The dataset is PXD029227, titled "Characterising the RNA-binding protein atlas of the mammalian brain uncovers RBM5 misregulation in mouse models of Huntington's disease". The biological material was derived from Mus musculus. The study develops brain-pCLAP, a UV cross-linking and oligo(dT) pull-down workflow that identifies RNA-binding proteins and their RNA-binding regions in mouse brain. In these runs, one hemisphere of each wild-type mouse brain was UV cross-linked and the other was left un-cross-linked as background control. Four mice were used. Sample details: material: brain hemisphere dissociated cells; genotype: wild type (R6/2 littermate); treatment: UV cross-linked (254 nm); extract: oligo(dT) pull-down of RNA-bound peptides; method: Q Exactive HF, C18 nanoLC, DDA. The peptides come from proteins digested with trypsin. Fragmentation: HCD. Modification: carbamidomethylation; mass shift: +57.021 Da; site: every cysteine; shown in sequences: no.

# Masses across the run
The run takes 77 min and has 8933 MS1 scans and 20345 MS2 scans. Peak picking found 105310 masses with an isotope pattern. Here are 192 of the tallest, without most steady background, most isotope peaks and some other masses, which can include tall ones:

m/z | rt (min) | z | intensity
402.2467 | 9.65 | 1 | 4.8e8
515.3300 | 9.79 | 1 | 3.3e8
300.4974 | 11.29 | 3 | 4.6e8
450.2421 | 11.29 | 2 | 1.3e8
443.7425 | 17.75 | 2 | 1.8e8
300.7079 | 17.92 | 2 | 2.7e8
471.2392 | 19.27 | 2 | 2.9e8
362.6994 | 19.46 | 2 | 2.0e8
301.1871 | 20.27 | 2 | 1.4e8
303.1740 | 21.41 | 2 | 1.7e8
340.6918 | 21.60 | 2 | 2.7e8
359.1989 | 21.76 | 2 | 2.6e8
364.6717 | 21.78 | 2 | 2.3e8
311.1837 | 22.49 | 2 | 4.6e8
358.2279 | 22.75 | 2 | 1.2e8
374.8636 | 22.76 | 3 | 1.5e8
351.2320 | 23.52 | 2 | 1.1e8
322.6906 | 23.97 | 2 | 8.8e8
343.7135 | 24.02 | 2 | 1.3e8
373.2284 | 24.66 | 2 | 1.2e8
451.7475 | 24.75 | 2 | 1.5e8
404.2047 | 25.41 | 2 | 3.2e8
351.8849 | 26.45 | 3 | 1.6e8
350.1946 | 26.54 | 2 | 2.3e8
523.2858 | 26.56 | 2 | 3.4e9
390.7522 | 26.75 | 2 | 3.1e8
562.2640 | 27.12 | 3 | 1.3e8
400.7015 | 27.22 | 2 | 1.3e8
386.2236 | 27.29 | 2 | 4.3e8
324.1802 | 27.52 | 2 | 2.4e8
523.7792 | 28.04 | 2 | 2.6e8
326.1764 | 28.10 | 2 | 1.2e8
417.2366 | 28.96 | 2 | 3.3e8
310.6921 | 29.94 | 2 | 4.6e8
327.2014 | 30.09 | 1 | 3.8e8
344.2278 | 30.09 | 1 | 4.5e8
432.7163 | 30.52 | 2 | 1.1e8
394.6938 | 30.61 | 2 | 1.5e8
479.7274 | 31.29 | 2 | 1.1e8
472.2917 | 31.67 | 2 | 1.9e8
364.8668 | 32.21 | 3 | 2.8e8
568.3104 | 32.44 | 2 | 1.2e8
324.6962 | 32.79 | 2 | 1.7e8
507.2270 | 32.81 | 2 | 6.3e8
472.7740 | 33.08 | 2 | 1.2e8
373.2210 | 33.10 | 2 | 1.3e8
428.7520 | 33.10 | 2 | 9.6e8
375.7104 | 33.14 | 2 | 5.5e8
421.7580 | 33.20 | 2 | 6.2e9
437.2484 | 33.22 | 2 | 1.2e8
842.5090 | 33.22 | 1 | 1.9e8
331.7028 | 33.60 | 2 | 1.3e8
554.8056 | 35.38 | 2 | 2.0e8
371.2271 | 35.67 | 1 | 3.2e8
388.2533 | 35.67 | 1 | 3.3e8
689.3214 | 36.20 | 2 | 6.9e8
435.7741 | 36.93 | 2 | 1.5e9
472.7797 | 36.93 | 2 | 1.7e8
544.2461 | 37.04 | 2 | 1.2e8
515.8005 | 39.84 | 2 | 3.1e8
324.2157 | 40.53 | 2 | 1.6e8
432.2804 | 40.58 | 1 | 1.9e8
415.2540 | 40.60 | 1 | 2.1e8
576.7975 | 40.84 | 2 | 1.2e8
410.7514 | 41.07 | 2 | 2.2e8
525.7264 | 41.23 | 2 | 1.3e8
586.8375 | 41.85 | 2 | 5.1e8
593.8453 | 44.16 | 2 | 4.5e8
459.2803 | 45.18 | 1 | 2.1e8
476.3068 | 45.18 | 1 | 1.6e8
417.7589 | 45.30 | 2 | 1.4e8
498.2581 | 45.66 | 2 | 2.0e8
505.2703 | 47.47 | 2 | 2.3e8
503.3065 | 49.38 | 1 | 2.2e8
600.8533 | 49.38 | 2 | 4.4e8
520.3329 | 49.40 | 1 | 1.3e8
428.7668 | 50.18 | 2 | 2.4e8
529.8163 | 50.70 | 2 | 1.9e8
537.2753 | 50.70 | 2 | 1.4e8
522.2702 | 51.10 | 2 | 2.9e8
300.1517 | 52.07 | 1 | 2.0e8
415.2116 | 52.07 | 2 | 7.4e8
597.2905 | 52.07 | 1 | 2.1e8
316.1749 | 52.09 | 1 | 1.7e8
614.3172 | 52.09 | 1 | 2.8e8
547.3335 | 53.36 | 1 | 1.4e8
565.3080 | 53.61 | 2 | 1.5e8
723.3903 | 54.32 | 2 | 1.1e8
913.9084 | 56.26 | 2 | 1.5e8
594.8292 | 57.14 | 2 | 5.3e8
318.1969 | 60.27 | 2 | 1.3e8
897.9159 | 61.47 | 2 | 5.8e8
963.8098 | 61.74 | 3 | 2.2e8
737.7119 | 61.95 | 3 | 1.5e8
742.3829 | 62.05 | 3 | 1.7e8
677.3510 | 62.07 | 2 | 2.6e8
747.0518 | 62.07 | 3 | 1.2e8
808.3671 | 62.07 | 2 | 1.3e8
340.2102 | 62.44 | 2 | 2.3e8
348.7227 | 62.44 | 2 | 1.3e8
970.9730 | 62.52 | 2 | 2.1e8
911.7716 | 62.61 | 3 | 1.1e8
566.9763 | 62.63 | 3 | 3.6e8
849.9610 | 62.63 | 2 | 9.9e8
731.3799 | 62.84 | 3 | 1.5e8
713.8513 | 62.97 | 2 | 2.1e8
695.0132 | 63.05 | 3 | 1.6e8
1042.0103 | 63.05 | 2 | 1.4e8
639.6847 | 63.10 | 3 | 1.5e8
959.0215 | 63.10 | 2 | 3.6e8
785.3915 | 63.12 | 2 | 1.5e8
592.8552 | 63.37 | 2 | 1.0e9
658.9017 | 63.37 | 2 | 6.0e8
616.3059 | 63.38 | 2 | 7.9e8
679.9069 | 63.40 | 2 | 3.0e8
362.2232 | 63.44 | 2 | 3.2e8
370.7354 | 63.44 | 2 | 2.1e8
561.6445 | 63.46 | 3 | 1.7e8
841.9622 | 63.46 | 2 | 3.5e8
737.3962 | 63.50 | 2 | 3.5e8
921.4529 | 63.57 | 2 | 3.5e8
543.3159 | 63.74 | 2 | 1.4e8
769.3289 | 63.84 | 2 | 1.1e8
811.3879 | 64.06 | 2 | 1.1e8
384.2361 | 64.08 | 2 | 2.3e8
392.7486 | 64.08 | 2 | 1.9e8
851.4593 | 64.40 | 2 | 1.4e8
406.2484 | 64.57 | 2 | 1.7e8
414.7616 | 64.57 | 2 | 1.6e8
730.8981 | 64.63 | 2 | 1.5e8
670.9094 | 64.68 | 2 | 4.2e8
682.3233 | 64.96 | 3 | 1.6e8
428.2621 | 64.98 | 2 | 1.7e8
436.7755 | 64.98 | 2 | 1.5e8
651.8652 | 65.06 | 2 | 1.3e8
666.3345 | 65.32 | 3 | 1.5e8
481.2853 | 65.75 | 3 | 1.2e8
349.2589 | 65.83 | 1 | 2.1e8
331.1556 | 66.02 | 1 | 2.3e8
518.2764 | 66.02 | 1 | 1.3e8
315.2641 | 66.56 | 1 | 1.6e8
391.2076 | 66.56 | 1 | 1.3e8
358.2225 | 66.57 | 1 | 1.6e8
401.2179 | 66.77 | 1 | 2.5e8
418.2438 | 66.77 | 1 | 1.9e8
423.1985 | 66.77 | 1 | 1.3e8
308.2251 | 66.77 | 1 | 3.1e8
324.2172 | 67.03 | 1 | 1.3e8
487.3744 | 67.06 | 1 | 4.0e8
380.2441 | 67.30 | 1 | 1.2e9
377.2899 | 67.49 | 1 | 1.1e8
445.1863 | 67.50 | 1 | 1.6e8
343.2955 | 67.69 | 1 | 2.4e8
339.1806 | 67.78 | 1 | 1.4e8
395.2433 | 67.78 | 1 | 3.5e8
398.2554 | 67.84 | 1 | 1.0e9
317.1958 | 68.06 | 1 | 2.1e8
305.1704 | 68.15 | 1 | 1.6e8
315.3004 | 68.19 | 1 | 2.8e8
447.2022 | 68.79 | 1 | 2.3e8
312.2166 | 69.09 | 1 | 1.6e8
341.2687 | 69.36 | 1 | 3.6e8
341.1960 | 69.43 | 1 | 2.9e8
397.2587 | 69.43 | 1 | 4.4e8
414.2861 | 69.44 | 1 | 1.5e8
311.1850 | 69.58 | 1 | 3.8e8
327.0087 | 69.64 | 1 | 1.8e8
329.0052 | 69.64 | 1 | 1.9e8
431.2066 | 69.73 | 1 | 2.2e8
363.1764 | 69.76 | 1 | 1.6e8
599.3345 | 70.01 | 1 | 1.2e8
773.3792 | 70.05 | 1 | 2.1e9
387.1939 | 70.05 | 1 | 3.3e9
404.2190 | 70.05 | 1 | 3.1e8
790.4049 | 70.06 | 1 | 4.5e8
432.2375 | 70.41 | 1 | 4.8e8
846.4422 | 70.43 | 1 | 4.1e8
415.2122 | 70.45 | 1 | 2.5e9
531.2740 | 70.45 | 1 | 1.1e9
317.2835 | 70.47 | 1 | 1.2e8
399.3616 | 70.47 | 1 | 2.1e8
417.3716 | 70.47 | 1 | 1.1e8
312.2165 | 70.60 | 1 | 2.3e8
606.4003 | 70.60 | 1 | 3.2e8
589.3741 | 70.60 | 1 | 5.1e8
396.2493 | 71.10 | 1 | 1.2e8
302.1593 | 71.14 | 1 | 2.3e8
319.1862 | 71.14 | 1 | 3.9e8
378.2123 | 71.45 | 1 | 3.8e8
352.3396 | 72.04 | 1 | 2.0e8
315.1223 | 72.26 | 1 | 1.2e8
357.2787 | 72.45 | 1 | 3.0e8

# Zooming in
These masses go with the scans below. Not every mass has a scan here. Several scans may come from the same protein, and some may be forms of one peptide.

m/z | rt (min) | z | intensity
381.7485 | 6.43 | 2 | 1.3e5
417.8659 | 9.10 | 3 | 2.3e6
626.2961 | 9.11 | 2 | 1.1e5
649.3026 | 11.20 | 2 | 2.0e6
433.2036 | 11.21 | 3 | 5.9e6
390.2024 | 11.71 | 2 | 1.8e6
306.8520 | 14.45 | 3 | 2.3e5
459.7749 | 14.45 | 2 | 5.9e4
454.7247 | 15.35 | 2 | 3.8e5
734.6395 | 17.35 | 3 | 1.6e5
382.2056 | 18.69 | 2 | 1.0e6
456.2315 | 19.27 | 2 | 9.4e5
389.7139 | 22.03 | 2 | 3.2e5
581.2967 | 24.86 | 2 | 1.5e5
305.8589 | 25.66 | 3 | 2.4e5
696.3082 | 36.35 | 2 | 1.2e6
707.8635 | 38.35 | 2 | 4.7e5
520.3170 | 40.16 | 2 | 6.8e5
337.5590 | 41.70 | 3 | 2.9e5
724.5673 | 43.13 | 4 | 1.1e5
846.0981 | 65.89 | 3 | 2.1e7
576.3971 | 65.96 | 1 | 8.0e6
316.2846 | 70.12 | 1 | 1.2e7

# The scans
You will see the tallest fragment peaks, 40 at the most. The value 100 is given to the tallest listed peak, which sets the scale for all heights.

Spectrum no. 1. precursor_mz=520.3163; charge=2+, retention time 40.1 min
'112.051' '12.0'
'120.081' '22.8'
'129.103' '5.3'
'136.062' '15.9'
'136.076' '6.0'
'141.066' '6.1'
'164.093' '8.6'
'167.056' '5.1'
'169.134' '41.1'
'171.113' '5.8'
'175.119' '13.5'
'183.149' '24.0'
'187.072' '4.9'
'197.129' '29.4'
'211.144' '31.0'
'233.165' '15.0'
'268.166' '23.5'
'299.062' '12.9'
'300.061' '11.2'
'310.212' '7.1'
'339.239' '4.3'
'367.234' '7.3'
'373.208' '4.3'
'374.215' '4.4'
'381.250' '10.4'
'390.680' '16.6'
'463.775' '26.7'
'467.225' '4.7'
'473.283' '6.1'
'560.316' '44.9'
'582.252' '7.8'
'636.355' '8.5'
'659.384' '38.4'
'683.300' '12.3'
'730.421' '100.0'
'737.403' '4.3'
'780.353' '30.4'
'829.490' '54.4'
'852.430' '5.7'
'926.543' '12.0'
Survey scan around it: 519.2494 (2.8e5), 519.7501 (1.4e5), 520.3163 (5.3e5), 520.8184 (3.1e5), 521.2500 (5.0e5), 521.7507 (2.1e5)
Fragment ions:
  175.119 y1 +R
  374.215 y3 +QA
  473.283 y4 +V
  560.316 y5 +S
  659.384 y6 +V
  730.421 y7 +A
  829.490 y8 +V
  926.543 y9 +P
  463.775 y9 2+
  211.144 b2 +LP
  310.212 b3 +V
  381.250 b4 +A
  183.149 a2
  169.134 int. PV-CO
  171.113 int. VA
  197.129 int. PV
  268.166 int. PVA
  367.234 int. PVAV
Top candidate: LPVAVSVQAR
Certainty: confident
Source protein: NAC-alpha domain-containing protein 1 (Nacad, Q5SWP3)

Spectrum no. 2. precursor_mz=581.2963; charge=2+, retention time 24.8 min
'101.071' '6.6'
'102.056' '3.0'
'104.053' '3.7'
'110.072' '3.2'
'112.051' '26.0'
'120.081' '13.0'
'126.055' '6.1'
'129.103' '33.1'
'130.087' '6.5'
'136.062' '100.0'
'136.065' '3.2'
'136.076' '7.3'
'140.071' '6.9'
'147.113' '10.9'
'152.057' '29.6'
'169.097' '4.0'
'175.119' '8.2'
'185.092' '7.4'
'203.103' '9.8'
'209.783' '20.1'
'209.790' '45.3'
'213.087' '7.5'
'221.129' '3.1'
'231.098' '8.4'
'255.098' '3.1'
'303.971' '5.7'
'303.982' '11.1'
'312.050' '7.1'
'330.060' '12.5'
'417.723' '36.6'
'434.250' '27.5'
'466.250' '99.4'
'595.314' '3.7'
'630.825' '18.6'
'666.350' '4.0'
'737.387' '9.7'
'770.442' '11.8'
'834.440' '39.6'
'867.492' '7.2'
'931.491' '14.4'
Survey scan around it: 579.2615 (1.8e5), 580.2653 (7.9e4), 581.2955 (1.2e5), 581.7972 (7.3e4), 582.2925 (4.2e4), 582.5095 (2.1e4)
Fragment ions:
  147.113 y1 +K
  595.314 y5
  666.350 y6 +A
  737.387 y7 +A
  834.440 y8 +P
  417.723 y8 2+
  931.491 y9 +P
  466.250 y9 2+
  231.098 b2 +ET
  129.103 y1-H2O
  130.087 y1-NH3
  770.442 y8-CH4SO
  867.492 y9-CH4SO
  434.250 y9-CH4SO 2+
  213.087 b2-H2O
  102.056 a1
  203.103 a2
  104.053 Imm-M
Top candidate: ETPPAALM[Oxidation]TSK
Certainty: confident
Source protein: Protein PRRC2A (Prrc2a, Q7TSC1)

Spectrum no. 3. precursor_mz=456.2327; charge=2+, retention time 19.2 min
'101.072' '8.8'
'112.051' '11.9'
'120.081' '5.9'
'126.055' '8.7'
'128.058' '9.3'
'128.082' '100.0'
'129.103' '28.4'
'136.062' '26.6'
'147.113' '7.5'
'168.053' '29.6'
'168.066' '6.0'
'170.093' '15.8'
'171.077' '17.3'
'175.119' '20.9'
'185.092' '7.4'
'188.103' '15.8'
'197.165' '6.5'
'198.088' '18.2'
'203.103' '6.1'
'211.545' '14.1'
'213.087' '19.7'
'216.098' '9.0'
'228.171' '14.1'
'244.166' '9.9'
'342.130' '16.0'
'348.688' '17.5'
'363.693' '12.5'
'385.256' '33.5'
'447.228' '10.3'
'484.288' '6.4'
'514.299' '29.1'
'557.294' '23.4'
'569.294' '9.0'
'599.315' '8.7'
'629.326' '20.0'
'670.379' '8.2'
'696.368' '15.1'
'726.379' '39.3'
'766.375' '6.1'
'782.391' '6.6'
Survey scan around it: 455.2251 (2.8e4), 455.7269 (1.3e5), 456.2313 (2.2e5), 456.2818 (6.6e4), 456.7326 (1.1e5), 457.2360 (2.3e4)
Fragment ions:
  175.119 y1 +R
  385.256 y3 +PL
  514.299 y4 +E
  629.326 y5 +D
  726.379 y6 +P
  363.693 y6 2+
  766.375 y7-NH3
  101.072 a1
  447.228 precursor-H2O 2+
  342.130 int. PDE
Top candidate: QGPDEPLR
Certainty: probable
Source protein: a variant or close relative of TAR DNA-binding protein 43 (Tardbp, Q921F2)

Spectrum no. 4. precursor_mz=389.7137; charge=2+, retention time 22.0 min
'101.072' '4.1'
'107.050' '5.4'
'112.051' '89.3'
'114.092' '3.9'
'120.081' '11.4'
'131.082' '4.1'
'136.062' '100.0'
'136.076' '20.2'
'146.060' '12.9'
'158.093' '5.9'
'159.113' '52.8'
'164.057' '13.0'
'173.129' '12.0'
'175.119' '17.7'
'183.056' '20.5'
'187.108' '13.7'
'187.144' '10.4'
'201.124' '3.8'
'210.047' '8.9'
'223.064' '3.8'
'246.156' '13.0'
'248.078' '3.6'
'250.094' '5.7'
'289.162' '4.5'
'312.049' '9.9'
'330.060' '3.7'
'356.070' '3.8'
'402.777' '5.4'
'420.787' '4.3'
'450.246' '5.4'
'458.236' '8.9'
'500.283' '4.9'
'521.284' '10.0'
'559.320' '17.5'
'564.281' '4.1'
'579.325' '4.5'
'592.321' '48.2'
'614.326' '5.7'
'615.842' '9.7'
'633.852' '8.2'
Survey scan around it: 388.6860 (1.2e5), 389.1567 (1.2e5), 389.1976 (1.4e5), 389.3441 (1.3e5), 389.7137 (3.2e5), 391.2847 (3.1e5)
Fragment ions:
  175.119 y1 +R
  450.246 y3 +FQ
  521.284 y4 +A
  592.321 y5 +A
  187.108 b2 +SV
  158.093 y1-NH3
  458.236 b5-H2O
  159.113 a2
  101.072 Imm-Q
  120.081 Imm-F
Top candidate: SVAAFQR
Certainty: probable
Source protein: Anion exchange protein 3 (Slc4a3, P16283) (or a close relative)

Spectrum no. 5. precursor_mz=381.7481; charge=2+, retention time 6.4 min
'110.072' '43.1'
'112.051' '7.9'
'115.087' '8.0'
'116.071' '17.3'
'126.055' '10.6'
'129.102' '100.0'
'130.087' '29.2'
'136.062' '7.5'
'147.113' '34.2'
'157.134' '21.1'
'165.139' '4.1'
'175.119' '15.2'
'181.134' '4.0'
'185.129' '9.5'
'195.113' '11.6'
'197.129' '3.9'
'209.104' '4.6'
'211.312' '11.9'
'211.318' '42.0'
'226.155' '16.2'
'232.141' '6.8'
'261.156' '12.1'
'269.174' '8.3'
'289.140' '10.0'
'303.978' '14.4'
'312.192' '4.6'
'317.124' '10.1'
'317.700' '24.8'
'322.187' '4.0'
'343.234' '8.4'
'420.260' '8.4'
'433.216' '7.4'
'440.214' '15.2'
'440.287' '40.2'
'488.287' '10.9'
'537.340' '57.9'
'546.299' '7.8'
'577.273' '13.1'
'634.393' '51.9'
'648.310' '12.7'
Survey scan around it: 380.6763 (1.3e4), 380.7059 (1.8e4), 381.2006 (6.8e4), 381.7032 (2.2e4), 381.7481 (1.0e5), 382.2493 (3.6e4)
Fragment ions:
  147.113 y1 +K
  343.234 y3 +PV
  440.287 y4 +P
  537.340 y5 +P
  269.174 y5 2+
  634.393 y6 +P
  317.700 y6 2+
  226.155 b2 +KP
  420.260 b4 +PP
  129.102 y1-H2O
  130.087 y1-NH3
  488.287 int. PPPPV
Top candidate: KPPPPVK
Certainty: confident
Source protein: Protein PRRC2A (Prrc2a, Q7TSC1)

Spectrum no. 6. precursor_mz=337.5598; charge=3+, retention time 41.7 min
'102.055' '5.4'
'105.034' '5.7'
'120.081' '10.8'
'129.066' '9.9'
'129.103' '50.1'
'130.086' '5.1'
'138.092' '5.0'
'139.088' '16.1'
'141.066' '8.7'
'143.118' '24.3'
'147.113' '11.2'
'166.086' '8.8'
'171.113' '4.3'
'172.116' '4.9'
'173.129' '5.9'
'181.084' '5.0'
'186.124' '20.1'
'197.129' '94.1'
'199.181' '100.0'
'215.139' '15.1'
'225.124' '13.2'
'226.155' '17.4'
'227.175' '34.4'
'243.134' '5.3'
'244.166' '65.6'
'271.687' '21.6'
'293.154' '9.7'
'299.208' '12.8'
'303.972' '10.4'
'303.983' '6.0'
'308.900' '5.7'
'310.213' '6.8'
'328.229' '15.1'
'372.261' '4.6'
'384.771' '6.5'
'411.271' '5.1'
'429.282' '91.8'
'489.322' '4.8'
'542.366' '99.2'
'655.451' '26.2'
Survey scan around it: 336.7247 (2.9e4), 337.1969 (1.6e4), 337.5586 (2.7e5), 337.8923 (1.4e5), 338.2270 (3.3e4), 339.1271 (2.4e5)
Fragment ions:
  147.113 y1 +K
  244.166 y2 +P
  372.261 y3 +K
  429.282 y4 +G
  542.366 y5 +L
  271.687 y5 2+
  655.451 y6 +L
  328.229 y6 2+
  384.771 y7 2+ +I
  243.134 b2 +EL
  129.103 y1-H2O
  130.086 y1-NH3
  226.155 y2-H2O
  411.271 y4-H2O
  225.124 b2-H2O
  102.055 a1
  215.139 a2
  143.118 int. LG-CO
  171.113 int. LG
  186.124 int. GK
  199.181 int. LI-CO
  227.175 int. LI
  299.208 int. LGK
Top candidate: ELILLGKPK
Certainty: confident
Source protein: Transcription factor A, mitochondrial (Tfam, P40630)

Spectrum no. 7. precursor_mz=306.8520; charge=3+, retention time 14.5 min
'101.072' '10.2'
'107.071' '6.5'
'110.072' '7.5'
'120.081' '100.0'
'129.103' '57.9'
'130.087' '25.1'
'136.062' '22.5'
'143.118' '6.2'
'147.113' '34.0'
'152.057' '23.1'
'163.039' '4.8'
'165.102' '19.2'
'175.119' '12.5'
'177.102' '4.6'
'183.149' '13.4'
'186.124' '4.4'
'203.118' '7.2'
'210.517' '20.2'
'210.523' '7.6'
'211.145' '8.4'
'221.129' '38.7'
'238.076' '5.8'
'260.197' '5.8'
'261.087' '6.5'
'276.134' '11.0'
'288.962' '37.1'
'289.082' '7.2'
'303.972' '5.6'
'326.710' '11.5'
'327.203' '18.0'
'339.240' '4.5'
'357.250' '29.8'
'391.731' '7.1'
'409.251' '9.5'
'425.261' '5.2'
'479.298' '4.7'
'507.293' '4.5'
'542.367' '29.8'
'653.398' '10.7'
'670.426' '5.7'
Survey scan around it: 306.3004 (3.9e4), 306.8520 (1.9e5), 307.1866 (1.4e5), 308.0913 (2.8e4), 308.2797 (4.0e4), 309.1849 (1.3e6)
Fragment ions:
  147.113 y1 +K
  260.197 y2 +I
  357.250 y3 +P
  542.367 y5 +GK
  670.426 y6 +Q
  409.251 y7 2+ +F
  129.103 y1-H2O
  130.087 y1-NH3
  339.240 y3-H2O
  653.398 y6-NH3
  327.203 y6-NH3 2+
  221.129 a2
  183.149 int. PI-CO
  186.124 int. GK
  211.145 int. PI
  276.134 int. FQ
  101.072 Imm-Q
  120.081 Imm-F
Top candidate: TFQGKPIK
Certainty: confident
Source protein: La-related protein 4B (Larp4b, Q6A0A2)

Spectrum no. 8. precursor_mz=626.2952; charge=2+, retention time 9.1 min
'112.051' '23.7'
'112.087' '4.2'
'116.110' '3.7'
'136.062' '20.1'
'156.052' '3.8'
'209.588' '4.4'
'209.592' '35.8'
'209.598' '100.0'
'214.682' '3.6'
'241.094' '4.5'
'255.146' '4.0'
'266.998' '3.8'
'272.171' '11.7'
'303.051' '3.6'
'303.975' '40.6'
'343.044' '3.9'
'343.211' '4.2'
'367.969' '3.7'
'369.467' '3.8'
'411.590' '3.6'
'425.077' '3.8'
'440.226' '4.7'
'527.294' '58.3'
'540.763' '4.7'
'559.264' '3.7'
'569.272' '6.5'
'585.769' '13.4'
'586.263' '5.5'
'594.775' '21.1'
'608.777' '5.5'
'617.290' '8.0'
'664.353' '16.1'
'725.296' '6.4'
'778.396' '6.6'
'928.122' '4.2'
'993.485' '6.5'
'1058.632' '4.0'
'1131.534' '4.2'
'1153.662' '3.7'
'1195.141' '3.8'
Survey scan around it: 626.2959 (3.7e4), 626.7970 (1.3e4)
Fragment ions:
  272.171 y2 +PR
  343.211 y3 +A
  527.294 y5 +PS
  664.353 y6 +H
  778.396 y7 +N
  440.226 y8 2+ +T
  993.485 y10 +GG
  540.763 y11 2+ +S
  569.272 y12 2+ +G
  725.296 b9
  255.146 y2-NH3
  241.094 b4-H2O
  617.290 precursor-H2O 2+
  112.087 Imm-R-NH3
Top candidate: GGGSGGTNHPSAPR
Certainty: confident
Source protein: Protein PRRC2A (Prrc2a, Q7TSC1)

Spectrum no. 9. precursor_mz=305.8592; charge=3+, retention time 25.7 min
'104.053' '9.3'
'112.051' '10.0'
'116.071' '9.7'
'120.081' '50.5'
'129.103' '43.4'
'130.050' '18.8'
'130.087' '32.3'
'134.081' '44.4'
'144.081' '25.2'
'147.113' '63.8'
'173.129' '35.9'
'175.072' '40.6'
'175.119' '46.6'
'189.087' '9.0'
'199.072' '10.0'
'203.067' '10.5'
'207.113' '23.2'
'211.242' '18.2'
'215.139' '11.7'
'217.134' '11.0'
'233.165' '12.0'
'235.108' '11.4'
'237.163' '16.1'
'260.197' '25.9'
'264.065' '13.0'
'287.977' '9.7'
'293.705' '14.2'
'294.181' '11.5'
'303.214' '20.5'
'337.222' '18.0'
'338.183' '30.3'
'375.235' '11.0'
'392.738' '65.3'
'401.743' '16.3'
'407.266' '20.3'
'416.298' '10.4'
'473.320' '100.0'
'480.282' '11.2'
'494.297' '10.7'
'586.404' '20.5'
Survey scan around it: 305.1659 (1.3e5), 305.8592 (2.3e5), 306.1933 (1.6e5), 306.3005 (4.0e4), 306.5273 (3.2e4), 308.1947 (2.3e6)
Fragment ions:
  175.119 y1 +R
  303.214 y2 +K
  416.298 y3 +L
  473.320 y4 +G
  237.163 y4 2+
  586.404 y5 +I
  293.705 y5 2+
  337.222 y6 2+ +S
  401.743 y7 2+ +E
  392.738 y7-H2O 2+
  215.139 a2
Top candidate: IESIGLKR
Certainty: confident
Source protein: PRA1 family protein 2 (Praf2, Q9JIG8)

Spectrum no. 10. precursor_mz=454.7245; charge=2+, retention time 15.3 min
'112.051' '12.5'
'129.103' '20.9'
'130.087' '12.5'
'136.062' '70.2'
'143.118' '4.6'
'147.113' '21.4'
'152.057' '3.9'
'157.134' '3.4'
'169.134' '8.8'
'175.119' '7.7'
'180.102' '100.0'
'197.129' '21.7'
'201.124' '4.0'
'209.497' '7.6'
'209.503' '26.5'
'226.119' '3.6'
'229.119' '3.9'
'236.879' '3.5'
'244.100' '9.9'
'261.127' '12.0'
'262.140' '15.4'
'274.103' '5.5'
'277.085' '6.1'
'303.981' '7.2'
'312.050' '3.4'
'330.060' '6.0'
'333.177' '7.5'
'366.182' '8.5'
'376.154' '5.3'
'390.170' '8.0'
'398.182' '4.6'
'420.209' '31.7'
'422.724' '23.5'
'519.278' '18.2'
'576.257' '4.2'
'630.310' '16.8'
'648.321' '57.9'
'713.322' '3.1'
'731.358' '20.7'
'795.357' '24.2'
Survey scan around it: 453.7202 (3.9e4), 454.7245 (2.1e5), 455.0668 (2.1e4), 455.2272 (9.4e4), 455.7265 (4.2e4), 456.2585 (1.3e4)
Fragment ions:
  147.113 y1 +K
  262.140 y2 +D
  333.177 y3 +A
  420.209 y4 +S
  519.278 y5 +V
  648.321 y6 +E
  795.357 y7 +M[Oxidation]
  398.182 y7 2+
  261.127 b2 +LM[Oxidation]
  390.170 b3 +E
  129.103 y1-H2O
  130.087 y1-NH3
  630.310 y6-H2O
  731.358 y7-CH4SO
  366.182 y7-CH4SO 2+
  197.129 b2-CH4SO
  422.724 precursor-CH4SO 2+
  274.103 int. SAD
  376.154 int. M[Oxidation]EV
Top candidate: LM[Oxidation]EVSADK
Certainty: confident
Source protein: Lupus La protein homolog (Ssb, P32067)

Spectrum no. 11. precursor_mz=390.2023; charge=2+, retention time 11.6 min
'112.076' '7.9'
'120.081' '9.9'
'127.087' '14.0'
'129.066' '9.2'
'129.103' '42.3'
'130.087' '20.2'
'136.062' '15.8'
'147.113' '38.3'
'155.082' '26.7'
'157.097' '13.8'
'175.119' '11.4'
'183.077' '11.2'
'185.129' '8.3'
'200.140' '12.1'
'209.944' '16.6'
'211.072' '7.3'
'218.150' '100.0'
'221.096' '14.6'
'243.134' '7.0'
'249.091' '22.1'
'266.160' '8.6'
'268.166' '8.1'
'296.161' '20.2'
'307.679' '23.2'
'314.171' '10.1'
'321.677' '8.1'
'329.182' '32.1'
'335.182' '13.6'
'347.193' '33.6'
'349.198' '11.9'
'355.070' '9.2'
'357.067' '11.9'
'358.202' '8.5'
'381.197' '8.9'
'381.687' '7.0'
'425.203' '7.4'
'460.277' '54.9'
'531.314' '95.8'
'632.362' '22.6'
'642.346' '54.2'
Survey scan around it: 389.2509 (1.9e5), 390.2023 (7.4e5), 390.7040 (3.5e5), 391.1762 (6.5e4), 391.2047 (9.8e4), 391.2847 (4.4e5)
Fragment ions:
  147.113 y1 +K
  218.150 y2 +A
  347.193 y3 +E
  460.277 y4 +L
  531.314 y5 +A
  266.160 y5 2+
  632.362 y6 +T
  249.091 b2 +M[Oxidation]T
  129.103 y1-H2O
  130.087 y1-NH3
  200.140 y2-H2O
  329.182 y3-H2O
  307.679 y6-H2O 2+
  221.096 a2
  358.202 precursor-CH4SO 2+
  381.197 precursor-H2O 2+
  381.687 precursor-NH3 2+
  185.129 int. AL
  243.134 int. LE
  296.161 int. ALE-H2O
  314.171 int. ALE
Top candidate: M[Oxidation]TALEAK
Certainty: confident
Source protein: Lupus La protein homolog (Ssb, P32067)

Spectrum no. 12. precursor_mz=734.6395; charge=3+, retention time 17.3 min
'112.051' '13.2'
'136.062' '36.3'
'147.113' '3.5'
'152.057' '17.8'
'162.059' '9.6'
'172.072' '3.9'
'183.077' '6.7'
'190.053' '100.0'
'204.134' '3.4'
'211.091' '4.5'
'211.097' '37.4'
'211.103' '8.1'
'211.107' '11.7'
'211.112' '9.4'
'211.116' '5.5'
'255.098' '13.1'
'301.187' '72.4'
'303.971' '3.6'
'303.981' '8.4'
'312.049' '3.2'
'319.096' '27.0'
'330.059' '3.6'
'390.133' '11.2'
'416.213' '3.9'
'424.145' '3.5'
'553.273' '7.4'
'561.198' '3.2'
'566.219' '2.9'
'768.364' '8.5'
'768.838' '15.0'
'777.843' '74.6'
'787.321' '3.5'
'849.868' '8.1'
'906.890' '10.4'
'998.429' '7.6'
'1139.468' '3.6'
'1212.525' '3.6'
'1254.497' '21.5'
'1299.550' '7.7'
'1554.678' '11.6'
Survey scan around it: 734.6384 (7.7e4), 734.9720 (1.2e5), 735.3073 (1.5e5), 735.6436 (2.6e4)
Fragment ions:
  147.113 y1 +K
  204.134 y2 +G
  301.187 y3 +P
  416.213 y4 +D
  553.273 y5 +H
  768.364 y7 +SQ
  1212.525 y12
  1299.550 y13 +S
  1554.678 y16 +PGT
  777.843 y16 2+
  849.868 y18 2+ +GS
  906.890 y19 2+ +N
  190.053 b1 +[Acetyl]-M[Oxidation]
  319.096 b2 +E
  390.133 b3 +A
  561.198 b5 +NG
  768.838 y16-H2O 2+
  255.098 b2-CH4SO
  162.059 a1
  172.072 int. NG
Top candidate: [Acetyl]-M[Oxidation]EANGSPGTSGSANDSQHDPGK
Certainty: confident
Source protein: RNA-binding protein Musashi homolog 2 (Msi2, Q920Q6)

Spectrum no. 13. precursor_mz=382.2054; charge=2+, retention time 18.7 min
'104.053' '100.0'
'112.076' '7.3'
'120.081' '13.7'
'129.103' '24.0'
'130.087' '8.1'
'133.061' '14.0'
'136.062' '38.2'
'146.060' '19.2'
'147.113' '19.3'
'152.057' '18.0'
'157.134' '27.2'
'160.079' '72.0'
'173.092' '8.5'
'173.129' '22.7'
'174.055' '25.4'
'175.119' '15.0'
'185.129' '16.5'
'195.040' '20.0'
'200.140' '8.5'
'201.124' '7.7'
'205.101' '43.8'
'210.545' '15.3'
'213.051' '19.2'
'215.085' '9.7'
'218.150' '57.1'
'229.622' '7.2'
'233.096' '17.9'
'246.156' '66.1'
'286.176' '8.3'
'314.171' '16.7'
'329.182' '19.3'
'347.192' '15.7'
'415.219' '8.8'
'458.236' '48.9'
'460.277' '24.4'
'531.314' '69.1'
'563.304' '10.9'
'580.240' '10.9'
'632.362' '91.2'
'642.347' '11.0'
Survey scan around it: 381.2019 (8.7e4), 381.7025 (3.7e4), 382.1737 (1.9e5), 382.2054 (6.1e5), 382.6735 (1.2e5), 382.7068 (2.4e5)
Compared with scan 11, this peptide measures about 15.99 Da lighter. Recurring here: scan 11's y1, y2, y3, y4, y5 and y6. Shifted by that mass: scan 11's b2 to 233.096.
Fragment ions:
  147.113 y1 +K
  218.150 y2 +A
  347.192 y3 +E
  460.277 y4 +L
  531.314 y5 +A
  632.362 y6 +T
  233.096 b2 +MT
  129.103 y1-H2O
  130.087 y1-NH3
  200.140 y2-H2O
  201.124 y2-NH3
  329.182 y3-H2O
  215.085 b2-H2O
  205.101 a2
  157.134 int. AL-CO
  173.092 int. TA
  185.129 int. AL
  286.176 int. TAL
  314.171 int. ALE
  415.219 int. TALE
  104.053 Imm-M
Top candidate: MTALEAK
Certainty: confident
Source protein: Lupus La protein homolog (Ssb, P32067)

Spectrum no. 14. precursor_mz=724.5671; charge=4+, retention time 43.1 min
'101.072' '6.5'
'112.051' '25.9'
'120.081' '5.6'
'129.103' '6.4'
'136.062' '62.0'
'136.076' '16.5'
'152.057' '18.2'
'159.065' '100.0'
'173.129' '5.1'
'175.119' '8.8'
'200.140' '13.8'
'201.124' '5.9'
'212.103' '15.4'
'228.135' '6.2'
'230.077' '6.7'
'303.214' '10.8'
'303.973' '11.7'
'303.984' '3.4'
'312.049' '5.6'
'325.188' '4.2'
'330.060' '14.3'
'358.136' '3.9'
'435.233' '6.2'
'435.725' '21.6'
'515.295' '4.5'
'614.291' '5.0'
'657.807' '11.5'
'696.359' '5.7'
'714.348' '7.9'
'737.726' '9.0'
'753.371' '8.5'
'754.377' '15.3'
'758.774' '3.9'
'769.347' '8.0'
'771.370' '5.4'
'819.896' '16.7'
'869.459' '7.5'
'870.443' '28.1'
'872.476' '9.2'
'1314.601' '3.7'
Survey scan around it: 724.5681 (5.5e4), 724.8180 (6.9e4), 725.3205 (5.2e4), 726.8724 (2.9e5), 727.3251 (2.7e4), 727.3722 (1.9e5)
Fragment ions: nothing assigned
Top candidate: none found

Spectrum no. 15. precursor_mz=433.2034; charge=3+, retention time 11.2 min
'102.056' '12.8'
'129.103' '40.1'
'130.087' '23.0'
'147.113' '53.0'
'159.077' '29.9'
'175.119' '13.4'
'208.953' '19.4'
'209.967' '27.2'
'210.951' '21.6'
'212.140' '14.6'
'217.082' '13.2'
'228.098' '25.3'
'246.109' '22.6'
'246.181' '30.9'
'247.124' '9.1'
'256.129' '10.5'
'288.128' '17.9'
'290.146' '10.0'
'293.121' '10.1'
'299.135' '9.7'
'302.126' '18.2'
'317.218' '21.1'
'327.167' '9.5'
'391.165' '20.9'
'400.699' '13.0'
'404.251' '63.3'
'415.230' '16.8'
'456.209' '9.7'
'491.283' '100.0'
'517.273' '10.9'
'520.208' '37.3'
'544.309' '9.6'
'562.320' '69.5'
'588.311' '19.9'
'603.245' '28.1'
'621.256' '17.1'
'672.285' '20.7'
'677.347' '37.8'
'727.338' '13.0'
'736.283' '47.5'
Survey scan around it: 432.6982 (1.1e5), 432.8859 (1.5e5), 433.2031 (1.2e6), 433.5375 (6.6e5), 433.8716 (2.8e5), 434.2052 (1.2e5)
Fragment ions:
  147.113 y1 +K
  246.181 y2 +V
  317.218 y3 +A
  404.251 y4 +S
  491.283 y5 +S
  562.320 y6 +A
  677.347 y7 +D
  391.165 b3 +KM[Oxidation]D
  520.208 b4 +E
  621.256 b5 +T
  736.283 b6 +D
  129.103 y1-H2O
  130.087 y1-NH3
  544.309 y6-H2O
  212.140 b2-CH4SO
  327.167 b3-CH4SO
  456.209 b4-CH4SO
  603.245 b5-H2O
  302.126 b5-H2O 2+
  672.285 b6-CH4SO
  159.077 int. AS
  217.082 int. TD
  228.098 int. ASS-H2O
  246.109 int. ASS
  102.056 Imm-E
Top candidate: KM[Oxidation]DETDASSAVK
Certainty: confident
Source protein: TAR DNA-binding protein 43 (Tardbp, Q921F2)

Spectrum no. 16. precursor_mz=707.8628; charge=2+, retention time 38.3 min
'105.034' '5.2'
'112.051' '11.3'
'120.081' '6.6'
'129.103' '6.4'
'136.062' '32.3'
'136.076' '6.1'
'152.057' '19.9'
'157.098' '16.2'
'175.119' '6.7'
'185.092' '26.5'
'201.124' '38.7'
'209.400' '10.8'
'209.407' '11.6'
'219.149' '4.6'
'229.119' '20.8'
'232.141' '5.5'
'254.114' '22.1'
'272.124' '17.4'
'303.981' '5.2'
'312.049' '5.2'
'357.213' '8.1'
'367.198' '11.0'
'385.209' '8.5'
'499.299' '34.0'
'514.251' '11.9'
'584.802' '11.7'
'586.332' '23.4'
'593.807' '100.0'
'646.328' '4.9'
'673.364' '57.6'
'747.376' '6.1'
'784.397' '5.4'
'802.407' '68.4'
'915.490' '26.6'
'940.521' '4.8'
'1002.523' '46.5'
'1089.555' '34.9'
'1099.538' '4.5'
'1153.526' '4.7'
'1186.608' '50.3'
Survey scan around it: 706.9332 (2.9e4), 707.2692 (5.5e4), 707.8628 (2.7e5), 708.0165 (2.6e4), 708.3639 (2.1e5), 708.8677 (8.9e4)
Fragment ions:
  175.119 y1 +R
  232.141 y2 +G
  499.299 y5 +PGL
  586.332 y6 +S
  673.364 y7 +S
  802.407 y8 +E
  915.490 y9 +L
  1002.523 y10 +S
  1089.555 y11 +S
  1186.608 y12 +P
  593.807 y12 2+
  229.119 b2 +VE
  784.397 y8-H2O
  584.802 y12-H2O 2+
  201.124 a2
  157.098 int. PS-CO
  185.092 int. PS
  254.114 int. PSS-H2O
  272.124 int. PSS
  385.209 int. PSSL
  514.251 int. PSSLE
Top candidate: VEPSSLESSPGLGR
Certainty: confident
Source protein: La-related protein 4B (Larp4b, Q6A0A2)

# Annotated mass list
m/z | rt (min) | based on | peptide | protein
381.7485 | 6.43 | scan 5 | KPPPPVK | Prrc2a
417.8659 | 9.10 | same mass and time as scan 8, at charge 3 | GGGSGGTNHPSAPR | Prrc2a
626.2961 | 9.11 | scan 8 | GGGSGGTNHPSAPR | Prrc2a
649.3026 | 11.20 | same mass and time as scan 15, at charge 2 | KM[Oxidation]DETDASSAVK | Tardbp
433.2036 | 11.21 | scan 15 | KM[Oxidation]DETDASSAVK | Tardbp
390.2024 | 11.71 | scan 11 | M[Oxidation]TALEAK | Ssb
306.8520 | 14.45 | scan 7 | TFQGKPIK | Larp4b
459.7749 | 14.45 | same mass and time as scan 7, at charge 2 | TFQGKPIK | Larp4b
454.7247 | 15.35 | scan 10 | LM[Oxidation]EVSADK | Ssb
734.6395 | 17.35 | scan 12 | [Acetyl]-M[Oxidation]EANGSPGTSGSANDSQHDPGK | Msi2
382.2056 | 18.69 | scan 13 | MTALEAK | Ssb
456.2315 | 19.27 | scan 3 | QGPDEPLR | a variant or close relative of Tardbp
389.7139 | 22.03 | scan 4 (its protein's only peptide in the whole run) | SVAAFQR | Slc4a3 (or a close relative) (rests on one peptide)
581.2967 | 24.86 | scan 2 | ETPPAALM[Oxidation]TSK | Prrc2a
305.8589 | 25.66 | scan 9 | IESIGLKR | Praf2
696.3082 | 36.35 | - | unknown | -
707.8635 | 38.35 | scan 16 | VEPSSLESSPGLGR | Larp4b
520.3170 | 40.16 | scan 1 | LPVAVSVQAR | Nacad
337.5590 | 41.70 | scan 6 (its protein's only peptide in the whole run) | ELILLGKPK | Tfam (rests on one peptide)
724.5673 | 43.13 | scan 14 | unknown | -
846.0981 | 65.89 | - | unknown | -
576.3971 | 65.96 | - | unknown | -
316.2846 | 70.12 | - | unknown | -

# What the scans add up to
- Scans 2, 5 and 8: 3 peptides of Protein PRRC2A (Prrc2a, Q7TSC1). These scans cover residues 953-959, 1065-1078 and 1335-1345 of its 2158 residues.
- Scans 3 and 15: 2 peptides of TAR DNA-binding protein 43 (Tardbp, Q921F2) or of its close relatives.
- Scans 7 and 16: 2 peptides of La-related protein 4B (Larp4b, Q6A0A2). These scans cover residues 300-307 and 482-495 of its 741 residues.
- Scans 10, 11 and 13: 2 peptides of Lupus La protein homolog (Ssb, P32067). These scans cover residues 10-16 and 79-86 of its 415 residues.